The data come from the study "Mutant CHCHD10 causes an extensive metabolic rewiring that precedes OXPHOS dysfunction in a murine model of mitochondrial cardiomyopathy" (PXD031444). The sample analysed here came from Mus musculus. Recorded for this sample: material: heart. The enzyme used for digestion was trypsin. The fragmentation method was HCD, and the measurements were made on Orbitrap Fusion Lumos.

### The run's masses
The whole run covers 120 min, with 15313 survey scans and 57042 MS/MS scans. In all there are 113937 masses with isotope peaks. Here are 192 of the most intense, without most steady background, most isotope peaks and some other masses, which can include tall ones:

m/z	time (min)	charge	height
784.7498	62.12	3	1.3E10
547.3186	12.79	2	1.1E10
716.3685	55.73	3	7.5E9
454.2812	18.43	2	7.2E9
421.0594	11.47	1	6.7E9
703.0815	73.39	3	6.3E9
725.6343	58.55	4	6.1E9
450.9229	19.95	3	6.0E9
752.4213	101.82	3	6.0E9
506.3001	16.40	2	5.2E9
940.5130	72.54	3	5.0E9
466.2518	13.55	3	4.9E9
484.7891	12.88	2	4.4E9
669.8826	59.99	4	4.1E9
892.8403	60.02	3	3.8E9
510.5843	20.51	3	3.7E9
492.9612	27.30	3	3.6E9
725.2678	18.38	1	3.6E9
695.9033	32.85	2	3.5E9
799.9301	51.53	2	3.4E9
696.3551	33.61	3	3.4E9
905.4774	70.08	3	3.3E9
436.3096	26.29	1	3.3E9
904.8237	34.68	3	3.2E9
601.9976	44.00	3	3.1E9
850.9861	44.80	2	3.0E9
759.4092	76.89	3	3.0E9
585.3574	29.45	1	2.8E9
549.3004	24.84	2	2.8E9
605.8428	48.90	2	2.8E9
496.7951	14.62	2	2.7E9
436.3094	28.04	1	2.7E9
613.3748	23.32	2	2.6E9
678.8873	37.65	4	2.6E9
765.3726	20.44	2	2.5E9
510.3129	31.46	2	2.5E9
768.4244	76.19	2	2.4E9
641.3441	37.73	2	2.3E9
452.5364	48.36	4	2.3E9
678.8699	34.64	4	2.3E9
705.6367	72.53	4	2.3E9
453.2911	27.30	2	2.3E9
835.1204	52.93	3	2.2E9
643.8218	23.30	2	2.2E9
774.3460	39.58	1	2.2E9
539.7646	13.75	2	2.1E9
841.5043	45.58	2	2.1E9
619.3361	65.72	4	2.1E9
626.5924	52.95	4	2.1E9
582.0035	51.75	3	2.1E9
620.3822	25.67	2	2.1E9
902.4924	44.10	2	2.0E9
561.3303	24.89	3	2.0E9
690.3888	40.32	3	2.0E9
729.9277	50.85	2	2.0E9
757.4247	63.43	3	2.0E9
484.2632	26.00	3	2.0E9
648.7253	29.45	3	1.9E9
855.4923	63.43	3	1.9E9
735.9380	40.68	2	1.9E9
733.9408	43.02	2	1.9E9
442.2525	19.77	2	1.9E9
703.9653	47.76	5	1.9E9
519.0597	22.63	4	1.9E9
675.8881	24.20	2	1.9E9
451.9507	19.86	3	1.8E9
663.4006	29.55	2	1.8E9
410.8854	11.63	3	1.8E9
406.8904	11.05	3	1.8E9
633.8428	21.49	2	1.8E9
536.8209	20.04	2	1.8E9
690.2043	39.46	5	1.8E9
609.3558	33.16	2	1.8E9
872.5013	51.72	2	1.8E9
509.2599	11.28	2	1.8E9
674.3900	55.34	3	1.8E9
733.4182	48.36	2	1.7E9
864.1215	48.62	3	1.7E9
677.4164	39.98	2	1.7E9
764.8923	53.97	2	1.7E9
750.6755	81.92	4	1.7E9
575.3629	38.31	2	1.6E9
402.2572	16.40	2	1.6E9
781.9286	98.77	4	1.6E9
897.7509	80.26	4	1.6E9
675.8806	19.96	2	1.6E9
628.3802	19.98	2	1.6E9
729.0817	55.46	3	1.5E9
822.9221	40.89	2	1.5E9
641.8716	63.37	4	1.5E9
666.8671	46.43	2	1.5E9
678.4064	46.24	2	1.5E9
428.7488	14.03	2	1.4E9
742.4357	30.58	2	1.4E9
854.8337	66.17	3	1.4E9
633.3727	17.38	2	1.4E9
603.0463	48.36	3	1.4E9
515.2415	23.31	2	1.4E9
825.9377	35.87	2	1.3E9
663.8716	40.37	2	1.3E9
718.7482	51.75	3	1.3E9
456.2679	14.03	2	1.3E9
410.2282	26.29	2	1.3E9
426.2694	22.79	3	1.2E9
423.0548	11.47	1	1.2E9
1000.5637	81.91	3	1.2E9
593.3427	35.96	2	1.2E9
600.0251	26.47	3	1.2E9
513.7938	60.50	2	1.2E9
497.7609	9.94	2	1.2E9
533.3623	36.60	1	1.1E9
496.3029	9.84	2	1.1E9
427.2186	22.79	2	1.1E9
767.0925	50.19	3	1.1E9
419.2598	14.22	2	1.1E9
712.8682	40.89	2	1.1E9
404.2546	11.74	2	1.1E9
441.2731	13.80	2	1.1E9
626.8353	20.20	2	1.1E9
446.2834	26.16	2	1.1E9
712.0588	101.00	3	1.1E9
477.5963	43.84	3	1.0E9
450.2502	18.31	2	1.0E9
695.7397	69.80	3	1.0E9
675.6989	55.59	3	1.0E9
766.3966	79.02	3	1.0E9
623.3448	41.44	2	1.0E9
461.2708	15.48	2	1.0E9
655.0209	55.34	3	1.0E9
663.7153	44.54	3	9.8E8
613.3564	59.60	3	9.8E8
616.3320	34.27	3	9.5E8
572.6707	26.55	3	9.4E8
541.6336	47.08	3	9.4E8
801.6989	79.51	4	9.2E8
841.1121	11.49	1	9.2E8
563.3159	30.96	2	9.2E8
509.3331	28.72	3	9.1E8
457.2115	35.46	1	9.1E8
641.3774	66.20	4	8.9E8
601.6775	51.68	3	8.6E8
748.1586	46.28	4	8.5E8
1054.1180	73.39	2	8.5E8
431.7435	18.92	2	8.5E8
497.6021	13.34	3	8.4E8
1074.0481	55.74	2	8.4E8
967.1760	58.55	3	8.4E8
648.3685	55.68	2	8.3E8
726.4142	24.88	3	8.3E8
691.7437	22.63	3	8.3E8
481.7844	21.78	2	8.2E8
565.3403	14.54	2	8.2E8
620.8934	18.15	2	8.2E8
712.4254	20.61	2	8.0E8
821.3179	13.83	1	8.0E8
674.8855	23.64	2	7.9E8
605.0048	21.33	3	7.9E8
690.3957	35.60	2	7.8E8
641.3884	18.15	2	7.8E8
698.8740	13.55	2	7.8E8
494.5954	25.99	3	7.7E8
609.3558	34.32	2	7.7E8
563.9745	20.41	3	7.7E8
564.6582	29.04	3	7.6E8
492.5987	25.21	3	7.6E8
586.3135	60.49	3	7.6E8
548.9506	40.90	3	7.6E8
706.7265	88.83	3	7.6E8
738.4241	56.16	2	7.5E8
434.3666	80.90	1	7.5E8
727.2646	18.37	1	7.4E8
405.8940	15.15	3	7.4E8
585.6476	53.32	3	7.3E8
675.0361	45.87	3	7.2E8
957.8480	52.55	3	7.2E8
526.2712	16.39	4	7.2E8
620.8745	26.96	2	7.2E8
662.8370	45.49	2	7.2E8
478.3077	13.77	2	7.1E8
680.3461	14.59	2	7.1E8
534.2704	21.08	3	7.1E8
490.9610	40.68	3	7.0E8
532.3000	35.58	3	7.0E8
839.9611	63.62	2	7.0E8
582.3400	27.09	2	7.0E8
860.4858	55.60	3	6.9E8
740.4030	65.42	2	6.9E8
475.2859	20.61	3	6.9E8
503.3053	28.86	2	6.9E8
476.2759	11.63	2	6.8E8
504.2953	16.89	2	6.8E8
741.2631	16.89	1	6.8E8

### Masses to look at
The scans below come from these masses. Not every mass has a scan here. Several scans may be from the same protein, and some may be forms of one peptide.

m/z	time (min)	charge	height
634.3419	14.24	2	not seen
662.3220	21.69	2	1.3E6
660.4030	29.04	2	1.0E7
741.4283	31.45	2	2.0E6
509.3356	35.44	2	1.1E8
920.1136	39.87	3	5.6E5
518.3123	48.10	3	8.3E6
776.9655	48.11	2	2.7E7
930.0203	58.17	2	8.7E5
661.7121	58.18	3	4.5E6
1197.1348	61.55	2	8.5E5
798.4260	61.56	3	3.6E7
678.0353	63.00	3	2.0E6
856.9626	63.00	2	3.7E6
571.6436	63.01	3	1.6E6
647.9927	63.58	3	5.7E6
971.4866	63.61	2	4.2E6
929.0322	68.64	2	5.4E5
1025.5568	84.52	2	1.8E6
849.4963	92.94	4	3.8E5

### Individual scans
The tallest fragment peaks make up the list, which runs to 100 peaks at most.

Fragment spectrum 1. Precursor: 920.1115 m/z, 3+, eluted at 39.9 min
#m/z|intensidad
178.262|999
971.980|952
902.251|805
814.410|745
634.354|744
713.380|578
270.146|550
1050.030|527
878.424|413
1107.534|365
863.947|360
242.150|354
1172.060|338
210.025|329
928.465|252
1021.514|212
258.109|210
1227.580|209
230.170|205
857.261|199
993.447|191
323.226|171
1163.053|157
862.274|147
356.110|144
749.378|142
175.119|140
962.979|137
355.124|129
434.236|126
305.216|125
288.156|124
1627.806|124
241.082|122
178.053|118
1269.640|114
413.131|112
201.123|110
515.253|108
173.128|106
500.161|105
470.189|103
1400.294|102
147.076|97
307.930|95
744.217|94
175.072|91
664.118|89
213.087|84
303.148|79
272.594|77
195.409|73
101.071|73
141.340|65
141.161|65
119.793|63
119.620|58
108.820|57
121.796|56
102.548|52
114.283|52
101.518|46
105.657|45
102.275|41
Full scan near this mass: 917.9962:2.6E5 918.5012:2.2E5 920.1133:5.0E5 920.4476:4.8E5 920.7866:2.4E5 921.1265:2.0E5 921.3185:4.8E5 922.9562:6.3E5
Fragment matches:
101.07 imm. Q
147.08 a2
173.13 SI-28 internal
175.07 b2
175.12 y1
201.12 SI internal
242.15 IQ internal
258.11 QE internal
270.15 b3-18
288.16 b3
305.22 cleaved tag
434.24 y4
634.35 y6
713.38 y10^2
749.38 y7
814.41 y12^2
863.95 y13^2
878.42 y8
928.47 y14^2
962.98 y15-18^2
971.98 y15^2
993.45 y9
1021.51 y16^2
1050.03 y17^2
1107.53 y18^2
1163.05 b19^2
1172.06 y19^2
1227.58 y20-17^2
1627.81 y12
Ranking: {"SSIQEDGVSEVSDK(+304.21)DEDSLASTR": "very strong, 99%"}
From: tRNA methyltransferase 10 homolog C (Trmt10c, Q3UFY8)

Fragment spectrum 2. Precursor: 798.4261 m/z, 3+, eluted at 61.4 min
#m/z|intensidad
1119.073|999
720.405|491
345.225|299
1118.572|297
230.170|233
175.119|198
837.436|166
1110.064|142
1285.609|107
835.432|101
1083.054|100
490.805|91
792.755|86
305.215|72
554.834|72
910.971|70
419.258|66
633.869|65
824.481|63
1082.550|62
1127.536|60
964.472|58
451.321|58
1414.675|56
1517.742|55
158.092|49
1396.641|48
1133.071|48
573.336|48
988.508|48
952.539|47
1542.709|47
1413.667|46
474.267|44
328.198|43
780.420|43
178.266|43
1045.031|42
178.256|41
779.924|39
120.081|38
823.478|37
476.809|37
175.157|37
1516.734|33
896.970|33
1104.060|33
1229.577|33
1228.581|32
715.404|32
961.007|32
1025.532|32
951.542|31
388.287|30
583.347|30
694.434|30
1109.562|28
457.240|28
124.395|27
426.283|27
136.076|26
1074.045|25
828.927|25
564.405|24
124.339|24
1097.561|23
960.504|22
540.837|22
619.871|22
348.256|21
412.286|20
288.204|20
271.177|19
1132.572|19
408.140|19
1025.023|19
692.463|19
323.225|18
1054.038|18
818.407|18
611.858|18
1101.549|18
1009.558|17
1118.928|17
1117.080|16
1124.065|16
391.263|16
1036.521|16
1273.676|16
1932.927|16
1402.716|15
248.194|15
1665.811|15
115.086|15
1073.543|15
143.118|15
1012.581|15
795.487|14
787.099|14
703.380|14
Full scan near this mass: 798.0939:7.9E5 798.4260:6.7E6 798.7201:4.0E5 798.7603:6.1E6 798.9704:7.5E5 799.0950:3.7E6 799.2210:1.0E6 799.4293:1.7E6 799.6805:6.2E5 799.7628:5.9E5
Fragment matches:
120.08 imm. F
136.08 imm. Y
158.09 y1-17
175.12 y1
271.18 y2-17
288.20 y2
305.22 cleaved tag
328.20 y3-17
345.23 y3
391.26 a1
408.14 YED internal
419.26 b1
426.28 b2^2
457.24 y4-17
474.27 y4
490.81 b3^2
554.83 b4^2
573.34 y5
583.35 b5^2
633.87 b6^2
703.38 y6-17
715.40 b7^2
720.41 y6
779.92 b8^2
780.42 b8^2 isotope
792.76 precursor-17^3
818.41 y7-17
828.93 b9-17^2
835.43 y7
837.44 b9^2
910.97 b10^2
960.50 b11^2
961.01 b11^2 isotope
964.47 y8
1025.02 b12^2
1025.53 b12^2 isotope
1045.03 b13-17^2
1127.54 y9
1228.58 y10
1229.58 y10 isotope
1285.61 y11
1396.64 y12-17
1413.67 y12
1414.68 y12 isotope
1542.71 y13
Ranking: {"(+304.21)-NK(+304.21)EQGTYEDFVEGLR": "very strong, 99%"}
From: Myosin light chain 4 (Myl4, P09541)

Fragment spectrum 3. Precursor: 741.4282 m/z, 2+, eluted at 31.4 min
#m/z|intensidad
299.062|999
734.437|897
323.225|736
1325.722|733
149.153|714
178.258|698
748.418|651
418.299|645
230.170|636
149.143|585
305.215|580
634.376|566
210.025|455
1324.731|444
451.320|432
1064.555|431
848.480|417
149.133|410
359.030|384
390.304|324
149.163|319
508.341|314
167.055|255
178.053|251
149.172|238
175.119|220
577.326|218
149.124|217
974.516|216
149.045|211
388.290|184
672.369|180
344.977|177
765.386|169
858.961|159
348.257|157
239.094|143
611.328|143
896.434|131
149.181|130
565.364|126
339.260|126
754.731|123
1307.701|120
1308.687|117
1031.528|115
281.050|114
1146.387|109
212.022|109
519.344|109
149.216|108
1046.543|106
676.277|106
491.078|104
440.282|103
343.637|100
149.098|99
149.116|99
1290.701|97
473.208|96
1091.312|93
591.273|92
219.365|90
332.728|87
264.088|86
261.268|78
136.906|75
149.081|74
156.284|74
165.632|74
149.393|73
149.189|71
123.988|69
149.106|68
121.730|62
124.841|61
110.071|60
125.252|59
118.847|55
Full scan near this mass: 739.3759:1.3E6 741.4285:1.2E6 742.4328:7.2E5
Fragment matches:
305.22 cleaved tag
390.30 a1
418.30 b1
451.32 y1
508.34 y2
519.34 b2
634.38 b3
734.44 y4
748.42 b4
848.48 y5
974.52 b6
1031.53 b7
1046.54 y7-18
1064.56 y7
Ranking: {"(+304.21)-ITDNPEGK(+304.21)": "very strong, 98%"}
From: FYN-binding protein 1 (Fyb1, O35601)

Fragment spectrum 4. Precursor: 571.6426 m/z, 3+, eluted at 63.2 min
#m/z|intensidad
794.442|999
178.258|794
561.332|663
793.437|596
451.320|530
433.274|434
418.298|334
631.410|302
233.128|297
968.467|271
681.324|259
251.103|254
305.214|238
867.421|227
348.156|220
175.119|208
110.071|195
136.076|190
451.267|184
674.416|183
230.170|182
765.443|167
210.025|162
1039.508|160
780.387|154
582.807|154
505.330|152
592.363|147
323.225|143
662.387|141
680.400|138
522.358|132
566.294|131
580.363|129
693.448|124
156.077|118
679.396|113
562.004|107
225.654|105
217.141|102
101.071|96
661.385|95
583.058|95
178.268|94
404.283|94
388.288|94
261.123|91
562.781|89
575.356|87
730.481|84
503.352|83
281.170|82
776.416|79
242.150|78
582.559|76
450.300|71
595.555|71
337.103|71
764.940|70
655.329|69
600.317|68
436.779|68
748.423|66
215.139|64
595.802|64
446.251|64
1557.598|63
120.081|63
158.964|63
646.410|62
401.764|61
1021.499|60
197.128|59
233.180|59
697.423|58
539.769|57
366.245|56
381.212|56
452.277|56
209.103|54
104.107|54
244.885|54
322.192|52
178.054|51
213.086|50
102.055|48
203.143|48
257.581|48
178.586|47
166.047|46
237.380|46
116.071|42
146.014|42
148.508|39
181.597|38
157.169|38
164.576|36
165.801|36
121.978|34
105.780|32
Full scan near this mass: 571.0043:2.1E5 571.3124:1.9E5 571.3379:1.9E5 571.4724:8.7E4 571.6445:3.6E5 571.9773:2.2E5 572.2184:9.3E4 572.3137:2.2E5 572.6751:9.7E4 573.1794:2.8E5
Fragment matches:
101.07 imm. Q
136.08 imm. Y
175.12 y1
305.21 cleaved tag
433.27 b1
451.27 y3
561.33 b2
566.29 y4
674.42 b3
681.32 y5
780.39 y6
867.42 y7
968.47 y8
1021.50 y9-18
1039.51 y9
Ranking: {"(+304.21)-QQLATSVDDYLR": "very strong, 99%"}
From: Coiled-coil domain-containing protein 141 (Ccdc141, E9Q8Q6)

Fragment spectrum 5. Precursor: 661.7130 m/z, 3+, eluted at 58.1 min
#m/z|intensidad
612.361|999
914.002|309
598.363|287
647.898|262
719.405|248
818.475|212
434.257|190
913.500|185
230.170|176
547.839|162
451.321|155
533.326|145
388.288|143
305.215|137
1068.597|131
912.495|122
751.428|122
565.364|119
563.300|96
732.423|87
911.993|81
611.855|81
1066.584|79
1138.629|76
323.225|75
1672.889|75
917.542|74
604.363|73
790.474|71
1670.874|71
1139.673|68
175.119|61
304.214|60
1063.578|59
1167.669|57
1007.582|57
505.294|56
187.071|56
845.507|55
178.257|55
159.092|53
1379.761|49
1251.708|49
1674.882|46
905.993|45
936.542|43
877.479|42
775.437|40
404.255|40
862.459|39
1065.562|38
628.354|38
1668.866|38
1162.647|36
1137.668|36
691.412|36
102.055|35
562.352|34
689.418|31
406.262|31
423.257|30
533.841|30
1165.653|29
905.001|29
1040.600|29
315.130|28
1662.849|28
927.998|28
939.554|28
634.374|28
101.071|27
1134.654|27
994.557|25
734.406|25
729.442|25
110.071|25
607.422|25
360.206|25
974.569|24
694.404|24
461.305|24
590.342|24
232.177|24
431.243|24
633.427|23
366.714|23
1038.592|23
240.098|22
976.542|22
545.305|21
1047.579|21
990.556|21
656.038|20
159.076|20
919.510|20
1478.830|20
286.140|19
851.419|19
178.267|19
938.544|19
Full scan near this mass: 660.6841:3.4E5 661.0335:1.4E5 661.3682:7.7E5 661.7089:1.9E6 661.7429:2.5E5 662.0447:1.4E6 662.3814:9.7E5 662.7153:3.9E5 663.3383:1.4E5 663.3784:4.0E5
Fragment matches:
101.07 imm. Q
102.06 imm. E
175.12 y1
304.21 y2^2
305.22 cleaved tag
404.26 y4^2
406.26 a1
434.26 b1
505.29 b2
604.36 b3
607.42 y2
656.04 precursor-17^3
732.42 b4
775.44 y11^2
790.47 y4-17
845.51 b5
905.00 b11^2
919.51 y5-17
936.54 y5
976.54 b6
990.56 y6-17
1007.58 y6
1047.58 b7
1138.63 y7
1251.71 y8
1379.76 y9
1478.83 y10
Ranking: {"(+304.21)-EAVQLMAEAEK(+304.21)R": "very strong, 99%"}
From: Beta-soluble NSF attachment protein (Napb, P28663)
Likely also present: (+304.21)-EVWVVGEQGENK(+304.21)/3 at m/z 661.37, with y1 451.32, b2 533.33, y2 565.36, y3 694.40, b3 719.41, y4 751.43, b4 818.48, b5 917.54, b6 974.57

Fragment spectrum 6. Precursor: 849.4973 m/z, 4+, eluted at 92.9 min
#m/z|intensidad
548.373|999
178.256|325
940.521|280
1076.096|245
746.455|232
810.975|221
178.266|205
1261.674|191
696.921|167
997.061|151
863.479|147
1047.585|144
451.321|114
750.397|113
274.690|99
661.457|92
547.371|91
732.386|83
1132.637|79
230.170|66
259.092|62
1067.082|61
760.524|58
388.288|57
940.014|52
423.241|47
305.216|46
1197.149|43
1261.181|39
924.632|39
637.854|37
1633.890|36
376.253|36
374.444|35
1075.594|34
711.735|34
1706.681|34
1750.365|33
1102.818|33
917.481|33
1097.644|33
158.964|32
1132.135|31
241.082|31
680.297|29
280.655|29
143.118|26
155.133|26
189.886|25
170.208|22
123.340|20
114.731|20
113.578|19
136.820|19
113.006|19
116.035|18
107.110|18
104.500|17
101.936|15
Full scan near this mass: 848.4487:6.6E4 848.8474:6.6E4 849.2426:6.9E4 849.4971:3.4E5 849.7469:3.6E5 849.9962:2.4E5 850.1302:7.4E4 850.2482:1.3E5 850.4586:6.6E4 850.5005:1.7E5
Fragment matches:
241.08 EE-18 internal
259.09 EE internal
274.69 y2^2
305.22 cleaved tag
376.25 b1
451.32 y1
548.37 y2
661.46 y3
696.92 b8^2
732.39 b5-18
746.46 b9^2
750.40 b5
760.52 y4
810.98 b10^2
863.48 b6
940.52 b13^2
997.06 b14^2
1047.59 b15^2
1067.08 b16-18^2
1076.10 b16^2
1132.64 b17^2
1197.15 b18^2
1261.67 b19^2
Ranking: {"(+304.21)-AGTESLPK(+304.21)VEGSDITGIEEIVIPK(+304.21)": "very strong, 99%"}
From: Small ribosomal subunit protein mS39 (Ptcd3, Q14C51)

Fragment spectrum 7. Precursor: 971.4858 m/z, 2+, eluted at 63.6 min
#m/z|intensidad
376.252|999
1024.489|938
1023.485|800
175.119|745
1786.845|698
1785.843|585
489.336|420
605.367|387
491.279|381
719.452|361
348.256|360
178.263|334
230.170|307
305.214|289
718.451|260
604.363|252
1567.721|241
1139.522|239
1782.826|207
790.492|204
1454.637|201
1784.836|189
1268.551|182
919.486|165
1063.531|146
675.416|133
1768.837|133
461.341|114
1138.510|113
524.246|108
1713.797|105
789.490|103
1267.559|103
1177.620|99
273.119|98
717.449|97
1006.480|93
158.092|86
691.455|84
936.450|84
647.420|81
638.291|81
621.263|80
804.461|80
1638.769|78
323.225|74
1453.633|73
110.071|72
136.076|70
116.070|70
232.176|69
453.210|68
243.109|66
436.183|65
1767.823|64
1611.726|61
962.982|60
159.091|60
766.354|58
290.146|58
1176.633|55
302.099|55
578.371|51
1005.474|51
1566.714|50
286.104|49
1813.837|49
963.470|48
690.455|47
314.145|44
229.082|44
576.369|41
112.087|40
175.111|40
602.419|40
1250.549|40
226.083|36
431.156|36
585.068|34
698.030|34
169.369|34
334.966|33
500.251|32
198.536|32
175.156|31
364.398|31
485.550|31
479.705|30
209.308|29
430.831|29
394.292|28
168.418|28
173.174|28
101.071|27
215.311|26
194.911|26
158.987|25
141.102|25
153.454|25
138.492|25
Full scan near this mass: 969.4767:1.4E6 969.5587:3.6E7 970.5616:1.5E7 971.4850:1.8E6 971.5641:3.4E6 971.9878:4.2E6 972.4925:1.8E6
Fragment matches:
101.07 imm. Q
112.09 imm. R-17
136.08 imm. Y
158.09 y1-17
159.09 imm. W
175.12 y1
273.12 y2-17
290.15 y2
305.21 cleaved tag
314.15 QNA internal
348.26 a1
376.25 b1
431.16 WED internal
436.18 y3-17
453.21 y3
461.34 a2
489.34 b2
524.25 y4
621.26 y5-17
638.29 y5
647.42 a3
675.42 b3
766.35 y6
804.46 b4
919.49 b5
936.45 y8
962.98 precursor-17^2
1005.47 y9-18
1023.49 y9
1024.49 y9 isotope
1063.53 b7
1138.51 y10
1176.63 b8
1267.56 y11
1453.63 y12
1566.71 y13
Ranking: {"(+304.21)-ALWEDSGIQNAYDR": "very strong, 99%"}
From: Guanine nucleotide-binding protein subunit alpha-13 (Gna13, P27601)

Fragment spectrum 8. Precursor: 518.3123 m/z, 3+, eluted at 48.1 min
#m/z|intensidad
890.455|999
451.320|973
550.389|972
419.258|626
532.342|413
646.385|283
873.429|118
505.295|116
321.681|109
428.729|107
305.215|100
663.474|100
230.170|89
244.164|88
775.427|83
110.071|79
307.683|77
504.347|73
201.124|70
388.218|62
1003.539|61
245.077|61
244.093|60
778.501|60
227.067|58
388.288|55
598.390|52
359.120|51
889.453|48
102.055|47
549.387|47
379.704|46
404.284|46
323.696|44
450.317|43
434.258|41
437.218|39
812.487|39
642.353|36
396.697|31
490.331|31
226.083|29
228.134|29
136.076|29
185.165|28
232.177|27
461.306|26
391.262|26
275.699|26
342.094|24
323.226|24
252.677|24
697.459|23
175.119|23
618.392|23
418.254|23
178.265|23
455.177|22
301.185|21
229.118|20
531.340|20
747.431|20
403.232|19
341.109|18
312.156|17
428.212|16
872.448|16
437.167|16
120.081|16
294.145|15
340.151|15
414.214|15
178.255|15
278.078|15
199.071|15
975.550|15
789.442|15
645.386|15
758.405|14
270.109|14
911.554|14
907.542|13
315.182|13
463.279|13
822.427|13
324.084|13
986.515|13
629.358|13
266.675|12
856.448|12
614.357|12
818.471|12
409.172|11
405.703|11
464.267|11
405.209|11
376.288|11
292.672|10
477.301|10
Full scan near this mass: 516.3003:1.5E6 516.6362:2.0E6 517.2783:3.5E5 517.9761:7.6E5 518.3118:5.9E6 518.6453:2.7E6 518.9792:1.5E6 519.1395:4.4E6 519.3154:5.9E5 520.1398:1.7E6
Fragment matches:
102.06 imm. E
201.12 DI-28 internal
226.08 NE-18 internal
227.07 ED-18 internal
228.13 IN internal
229.12 DI internal
244.09 NE internal
245.08 ED internal
275.70 y2^2
305.22 cleaved tag
341.11 NED-18 internal
359.12 NED internal
391.26 a1
419.26 b1
451.32 y1
504.35 a2
532.34 b2
550.39 y2
618.39 a3
629.36 b3-17
646.39 b3
663.47 y3
747.43 a4
758.41 b4-17
775.43 b4
778.50 y4
872.45 b5-18
873.43 b5-17
890.46 b5
907.54 y5
975.55 a6
986.52 b6-17
1003.54 b6
Ranking: {"(+304.21)-NINEDIVK(+304.21)": "very strong, 99%"}
From: Caveolin-3 (Cav3, P51637)

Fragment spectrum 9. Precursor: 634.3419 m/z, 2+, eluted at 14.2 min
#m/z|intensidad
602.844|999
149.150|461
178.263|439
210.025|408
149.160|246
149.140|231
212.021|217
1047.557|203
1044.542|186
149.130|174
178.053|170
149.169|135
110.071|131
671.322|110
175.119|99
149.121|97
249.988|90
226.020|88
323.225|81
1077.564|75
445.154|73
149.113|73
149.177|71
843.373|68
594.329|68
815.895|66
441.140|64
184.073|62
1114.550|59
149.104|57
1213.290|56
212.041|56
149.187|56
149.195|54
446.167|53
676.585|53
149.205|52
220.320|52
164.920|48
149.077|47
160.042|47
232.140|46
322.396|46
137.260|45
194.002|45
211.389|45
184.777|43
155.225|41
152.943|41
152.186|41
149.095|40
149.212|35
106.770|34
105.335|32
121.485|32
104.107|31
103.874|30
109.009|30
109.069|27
Fragment matches: nothing assigned
Ranking: not identified

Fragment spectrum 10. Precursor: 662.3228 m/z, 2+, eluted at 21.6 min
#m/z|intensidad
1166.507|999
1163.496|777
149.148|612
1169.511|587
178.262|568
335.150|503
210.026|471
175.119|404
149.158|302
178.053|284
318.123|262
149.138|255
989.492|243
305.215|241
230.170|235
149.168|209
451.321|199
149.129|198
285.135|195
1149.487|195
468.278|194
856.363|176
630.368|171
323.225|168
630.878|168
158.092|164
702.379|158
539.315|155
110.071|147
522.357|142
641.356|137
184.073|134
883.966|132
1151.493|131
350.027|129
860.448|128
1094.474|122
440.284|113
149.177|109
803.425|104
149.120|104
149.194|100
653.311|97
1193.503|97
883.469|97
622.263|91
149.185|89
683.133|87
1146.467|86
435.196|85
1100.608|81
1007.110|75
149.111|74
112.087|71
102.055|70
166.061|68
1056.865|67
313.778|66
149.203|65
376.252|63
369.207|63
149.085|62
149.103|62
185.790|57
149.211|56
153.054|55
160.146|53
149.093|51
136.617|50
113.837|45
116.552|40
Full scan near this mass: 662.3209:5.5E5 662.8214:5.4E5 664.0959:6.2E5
Fragment matches:
102.06 imm. E
112.09 imm. R-17
158.09 y1-17
175.12 y1
305.22 cleaved tag
318.12 y2-17
335.15 y2
440.28 a1
468.28 b1
539.32 b2
622.26 y5
653.31 precursor-18^2
702.38 b3
803.43 b4
856.36 y7
860.45 b5
989.49 b6
Ranking: {"(+304.21)-YAYTGEC(+57.02)R": "very strong, 99%"}
From: DNA-directed RNA polymerase II subunit RPB2 (Polr2b, Q8CFI7)

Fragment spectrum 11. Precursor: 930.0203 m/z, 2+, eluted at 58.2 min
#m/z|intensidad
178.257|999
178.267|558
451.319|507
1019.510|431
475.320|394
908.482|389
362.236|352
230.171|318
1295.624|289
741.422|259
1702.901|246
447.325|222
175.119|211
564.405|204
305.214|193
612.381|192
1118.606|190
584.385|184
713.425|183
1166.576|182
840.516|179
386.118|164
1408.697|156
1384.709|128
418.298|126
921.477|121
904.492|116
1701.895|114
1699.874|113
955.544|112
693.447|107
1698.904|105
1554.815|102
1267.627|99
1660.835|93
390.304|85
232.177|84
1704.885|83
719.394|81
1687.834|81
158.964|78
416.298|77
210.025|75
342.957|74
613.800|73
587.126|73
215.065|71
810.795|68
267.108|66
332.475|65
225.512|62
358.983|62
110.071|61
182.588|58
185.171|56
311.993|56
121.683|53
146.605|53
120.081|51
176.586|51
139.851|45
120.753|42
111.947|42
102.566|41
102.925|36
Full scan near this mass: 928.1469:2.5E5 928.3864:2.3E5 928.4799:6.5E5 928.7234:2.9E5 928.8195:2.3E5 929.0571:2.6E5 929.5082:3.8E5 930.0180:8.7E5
Fragment matches:
110.07 imm. H
120.08 imm. F
267.11 HE internal
305.21 cleaved tag
362.24 b1
447.33 a2
451.32 y1
475.32 b2
564.41 y2
584.39 a3
612.38 b3
693.45 y3
713.43 a4
741.42 b4
840.52 y4
904.49 b5
955.54 y5
1019.51 b6
1118.61 y6
1166.58 b7
1267.63 a8
1295.62 b8
1384.71 y8
1408.70 b9
Ranking: {"(+304.21)-GIHEYDFEIK(+304.21)": "strong, 90%"}
From: Guanine nucleotide-binding protein subunit alpha-13 (Gna13, P27601)

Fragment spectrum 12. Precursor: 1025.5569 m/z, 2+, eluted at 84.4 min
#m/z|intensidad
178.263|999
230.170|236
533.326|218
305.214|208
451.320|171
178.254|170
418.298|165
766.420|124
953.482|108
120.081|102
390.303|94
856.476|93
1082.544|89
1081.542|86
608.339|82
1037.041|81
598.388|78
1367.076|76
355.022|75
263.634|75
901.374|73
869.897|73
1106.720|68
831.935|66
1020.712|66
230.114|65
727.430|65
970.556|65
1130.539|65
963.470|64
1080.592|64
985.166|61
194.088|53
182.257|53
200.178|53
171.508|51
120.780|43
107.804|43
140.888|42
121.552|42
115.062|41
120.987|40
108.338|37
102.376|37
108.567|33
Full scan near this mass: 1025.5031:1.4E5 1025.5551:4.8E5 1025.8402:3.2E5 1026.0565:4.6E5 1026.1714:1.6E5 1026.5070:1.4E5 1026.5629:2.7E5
Fragment matches:
120.08 imm. F
305.21 cleaved tag
390.30 a1
418.30 b1
451.32 y1
533.33 b2
598.39 y2
727.43 y3
856.48 y4
953.48 b6
1080.59 y6-17
1081.54 b7
1082.54 b7 isotope
Ranking: {"(+304.21)-IDFSADQIEEFK(+304.21)": "very strong, 99%"}
From: Myosin light chain 4 (Myl4, P09541)

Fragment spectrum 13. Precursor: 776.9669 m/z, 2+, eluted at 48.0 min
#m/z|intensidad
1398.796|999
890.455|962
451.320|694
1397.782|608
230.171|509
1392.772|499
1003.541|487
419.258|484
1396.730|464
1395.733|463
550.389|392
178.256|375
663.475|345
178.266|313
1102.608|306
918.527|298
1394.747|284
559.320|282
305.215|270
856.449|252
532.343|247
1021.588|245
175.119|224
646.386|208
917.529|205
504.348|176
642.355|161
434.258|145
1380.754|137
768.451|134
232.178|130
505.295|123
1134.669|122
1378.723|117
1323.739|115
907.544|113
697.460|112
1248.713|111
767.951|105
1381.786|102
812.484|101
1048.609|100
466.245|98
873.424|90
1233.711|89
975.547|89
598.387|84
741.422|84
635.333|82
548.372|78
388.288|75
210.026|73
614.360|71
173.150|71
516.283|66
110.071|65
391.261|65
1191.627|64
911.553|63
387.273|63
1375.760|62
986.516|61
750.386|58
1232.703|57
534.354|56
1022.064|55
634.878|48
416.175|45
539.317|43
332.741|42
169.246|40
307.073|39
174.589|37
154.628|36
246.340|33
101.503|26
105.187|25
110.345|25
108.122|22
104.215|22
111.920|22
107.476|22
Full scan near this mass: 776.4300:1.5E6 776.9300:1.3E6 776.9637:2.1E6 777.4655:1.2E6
Same neutral mass as scan 8, at another charge and at about the same time. Recurring here: scan 8's b2, b3, b5, b6, y1, y2, y3 and y5.
Fragment matches:
305.22 cleaved tag
391.26 a1
419.26 b1
451.32 y1
504.35 a2
532.34 b2
550.39 y2
646.39 b3
663.48 y3
768.45 precursor-17^2
873.42 b5-17
890.46 b5
907.54 y5
975.55 a6
986.52 b6-17
1003.54 b6
1021.59 y6
1102.61 b7
1134.67 y7
Ranking: {"(+304.21)-NINEDIVK(+304.21)": "very strong, 99%"}
From: Caveolin-3 (Cav3, P51637)

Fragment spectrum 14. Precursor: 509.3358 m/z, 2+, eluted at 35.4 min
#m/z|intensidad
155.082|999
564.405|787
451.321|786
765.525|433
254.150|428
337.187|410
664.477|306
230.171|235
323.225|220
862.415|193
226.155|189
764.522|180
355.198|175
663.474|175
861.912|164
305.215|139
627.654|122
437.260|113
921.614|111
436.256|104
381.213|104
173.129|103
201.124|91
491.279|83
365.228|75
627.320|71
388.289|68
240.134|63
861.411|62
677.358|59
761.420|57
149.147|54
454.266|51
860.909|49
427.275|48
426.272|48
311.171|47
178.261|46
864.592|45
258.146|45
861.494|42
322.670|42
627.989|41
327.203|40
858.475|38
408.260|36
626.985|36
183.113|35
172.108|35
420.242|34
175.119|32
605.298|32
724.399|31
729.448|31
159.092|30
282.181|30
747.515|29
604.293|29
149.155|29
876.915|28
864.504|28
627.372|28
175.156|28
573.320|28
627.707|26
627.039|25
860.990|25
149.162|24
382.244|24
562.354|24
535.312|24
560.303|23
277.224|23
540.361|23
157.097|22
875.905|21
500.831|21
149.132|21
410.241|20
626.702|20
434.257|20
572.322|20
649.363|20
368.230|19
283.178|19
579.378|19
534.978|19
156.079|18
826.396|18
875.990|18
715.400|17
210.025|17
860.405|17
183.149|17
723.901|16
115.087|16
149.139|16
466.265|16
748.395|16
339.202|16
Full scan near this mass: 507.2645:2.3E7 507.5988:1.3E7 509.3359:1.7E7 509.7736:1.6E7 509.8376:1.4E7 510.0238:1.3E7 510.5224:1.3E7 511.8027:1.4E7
Fragment matches:
155.08 b2
157.10 GV internal
173.13 VT-28 internal
183.11 VT-18 internal
201.12 VT internal
226.16 a3
240.13 GVT-18 internal
254.15 b3
258.15 GVT internal
305.22 cleaved tag
327.20 a4
337.19 b4-18
355.20 b4
426.27 a5
436.26 b5-18
451.32 y1
454.27 b5
564.41 y2
663.47 y3
764.52 y4
Ranking: {"PGVTVLK(+304.21)": "strong, 95%"}
From: Myosin-binding protein C, cardiac-type (Mybpc3, Q3UIK0)

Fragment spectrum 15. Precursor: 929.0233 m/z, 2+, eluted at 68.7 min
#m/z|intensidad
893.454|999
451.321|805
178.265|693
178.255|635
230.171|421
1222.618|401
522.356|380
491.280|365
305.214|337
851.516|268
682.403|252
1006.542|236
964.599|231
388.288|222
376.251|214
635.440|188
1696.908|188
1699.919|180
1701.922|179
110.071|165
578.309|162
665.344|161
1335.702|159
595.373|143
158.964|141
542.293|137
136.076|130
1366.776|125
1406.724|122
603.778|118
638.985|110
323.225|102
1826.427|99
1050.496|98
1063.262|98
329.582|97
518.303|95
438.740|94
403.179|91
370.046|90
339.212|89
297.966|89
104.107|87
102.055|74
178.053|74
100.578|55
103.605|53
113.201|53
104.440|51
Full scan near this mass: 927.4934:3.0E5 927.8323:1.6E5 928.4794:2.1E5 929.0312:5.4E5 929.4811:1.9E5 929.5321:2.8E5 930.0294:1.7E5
Fragment matches:
102.06 imm. E
305.21 cleaved tag
376.25 b1
451.32 y1
491.28 b2
522.36 y2
578.31 b3
635.44 y3
665.34 b4
851.52 y5
893.45 b6
964.60 y6
1006.54 b7
1222.62 b9
1335.70 b10
1366.78 y10
1406.72 b11
Ranking: {"(+304.21)-ADSSLDLSELAK(+304.21)": "strong, 90%"}
From: GIT ArfGAP 2 (Git2, E9PVA6)

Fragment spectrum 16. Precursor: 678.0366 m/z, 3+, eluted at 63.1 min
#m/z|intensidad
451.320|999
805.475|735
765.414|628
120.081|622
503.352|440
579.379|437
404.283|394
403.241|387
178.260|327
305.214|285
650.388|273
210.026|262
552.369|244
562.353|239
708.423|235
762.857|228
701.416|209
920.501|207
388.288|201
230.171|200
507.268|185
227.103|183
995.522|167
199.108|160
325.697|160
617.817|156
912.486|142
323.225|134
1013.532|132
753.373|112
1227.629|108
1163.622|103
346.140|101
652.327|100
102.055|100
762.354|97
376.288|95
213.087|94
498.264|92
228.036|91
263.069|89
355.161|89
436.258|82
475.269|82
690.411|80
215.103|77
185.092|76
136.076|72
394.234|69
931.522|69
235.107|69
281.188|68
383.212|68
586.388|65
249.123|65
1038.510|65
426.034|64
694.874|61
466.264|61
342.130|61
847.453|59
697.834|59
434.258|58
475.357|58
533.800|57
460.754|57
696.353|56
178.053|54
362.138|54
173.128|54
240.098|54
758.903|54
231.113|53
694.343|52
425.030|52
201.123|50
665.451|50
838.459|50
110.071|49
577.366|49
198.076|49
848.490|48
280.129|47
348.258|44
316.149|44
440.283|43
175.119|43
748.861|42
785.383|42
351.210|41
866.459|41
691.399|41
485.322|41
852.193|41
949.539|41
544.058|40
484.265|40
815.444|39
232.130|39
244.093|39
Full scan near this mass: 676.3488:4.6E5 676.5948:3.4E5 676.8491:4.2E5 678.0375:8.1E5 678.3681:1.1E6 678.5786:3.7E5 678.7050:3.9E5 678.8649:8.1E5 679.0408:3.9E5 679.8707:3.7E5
Fragment matches:
102.06 imm. E
120.08 imm. F
173.13 TV-28 internal
185.09 DP-28 internal
199.11 PE-28 internal
201.12 TV internal
213.09 DP internal
215.10 VD internal
227.10 PE internal
231.11 FT-18 internal
249.12 FT internal
263.07 M(+15.99)D internal
305.21 cleaved tag
316.15 TVD internal
342.13 DPE internal
355.16 PEQ internal
362.14 VM(+15.99)D internal
376.29 a1
394.23 y4-18^2
403.24 y4^2
404.28 b1
451.32 y1
460.75 y5^2
475.36 a2
503.35 b2
562.35 y2-17
579.38 y2
586.39 b3-64
650.39 b3
690.41 y3-18
691.40 y3-17
701.42 b4-64
708.42 y3
765.41 b4
805.48 y4
848.49 b5-64
912.49 b5
920.50 y5
949.54 b6-64
995.52 b6-18
1013.53 b6
1163.62 b8-64
1227.63 b8
Ranking: {"(+304.21)-VVM(+15.99)DFTVDPEQK(+304.21)": "very strong, 99%"}
From: Small ribosomal subunit protein mS39 (Ptcd3, Q14C51)

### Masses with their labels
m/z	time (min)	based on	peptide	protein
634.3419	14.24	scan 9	unlabelled	-
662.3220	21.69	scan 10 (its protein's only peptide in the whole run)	(+304.21)-YAYTGEC(+57.02)R	Polr2b (rests on one peptide)
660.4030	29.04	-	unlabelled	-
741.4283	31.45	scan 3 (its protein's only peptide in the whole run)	(+304.21)-ITDNPEGK(+304.21)	Fyb1 (rests on one peptide)
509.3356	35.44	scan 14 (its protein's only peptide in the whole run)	PGVTVLK(+304.21)	Mybpc3 (rests on one peptide)
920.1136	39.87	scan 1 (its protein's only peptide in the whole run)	SSIQEDGVSEVSDK(+304.21)DEDSLASTR	Trmt10c (rests on one peptide)
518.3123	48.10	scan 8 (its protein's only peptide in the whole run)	(+304.21)-NINEDIVK(+304.21)	Cav3 (rests on one peptide)
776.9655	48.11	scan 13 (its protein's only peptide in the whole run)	(+304.21)-NINEDIVK(+304.21)	Cav3 (rests on one peptide)
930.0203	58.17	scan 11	(+304.21)-GIHEYDFEIK(+304.21)	Gna13
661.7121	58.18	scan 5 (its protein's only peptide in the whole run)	(+304.21)-EAVQLMAEAEK(+304.21)R	Napb (rests on one peptide)
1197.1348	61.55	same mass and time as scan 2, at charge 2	(+304.21)-NK(+304.21)EQGTYEDFVEGLR	Myl4
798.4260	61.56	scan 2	(+304.21)-NK(+304.21)EQGTYEDFVEGLR	Myl4
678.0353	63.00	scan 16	(+304.21)-VVM(+15.99)DFTVDPEQK(+304.21)	Ptcd3
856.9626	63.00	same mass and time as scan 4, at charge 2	(+304.21)-QQLATSVDDYLR	Ccdc141
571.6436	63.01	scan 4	(+304.21)-QQLATSVDDYLR	Ccdc141
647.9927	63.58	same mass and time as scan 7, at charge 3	(+304.21)-ALWEDSGIQNAYDR	Gna13
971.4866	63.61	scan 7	(+304.21)-ALWEDSGIQNAYDR	Gna13
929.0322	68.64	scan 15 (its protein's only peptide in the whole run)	(+304.21)-ADSSLDLSELAK(+304.21)	Git2 (rests on one peptide)
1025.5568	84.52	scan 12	(+304.21)-IDFSADQIEEFK(+304.21)	Myl4
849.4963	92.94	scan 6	(+304.21)-AGTESLPK(+304.21)VEGSDITGIEEIVIPK(+304.21)	Ptcd3

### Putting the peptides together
- Scans 2 and 12: 2 peptides of Myosin light chain 4 (Myl4, P09541). These scans cover residues 42-53 and 122-136 of its 193 residues.
- Scans 6 and 16: 2 peptides of Small ribosomal subunit protein mS39 (Ptcd3, Q14C51). These scans cover residues 39-62 and 649-660 of its 685 residues.
- Scans 7 and 11: 2 peptides of Guanine nucleotide-binding protein subunit alpha-13 (Gna13, P27601). These scans cover residues 151-164 and 205-214 of its 377 residues.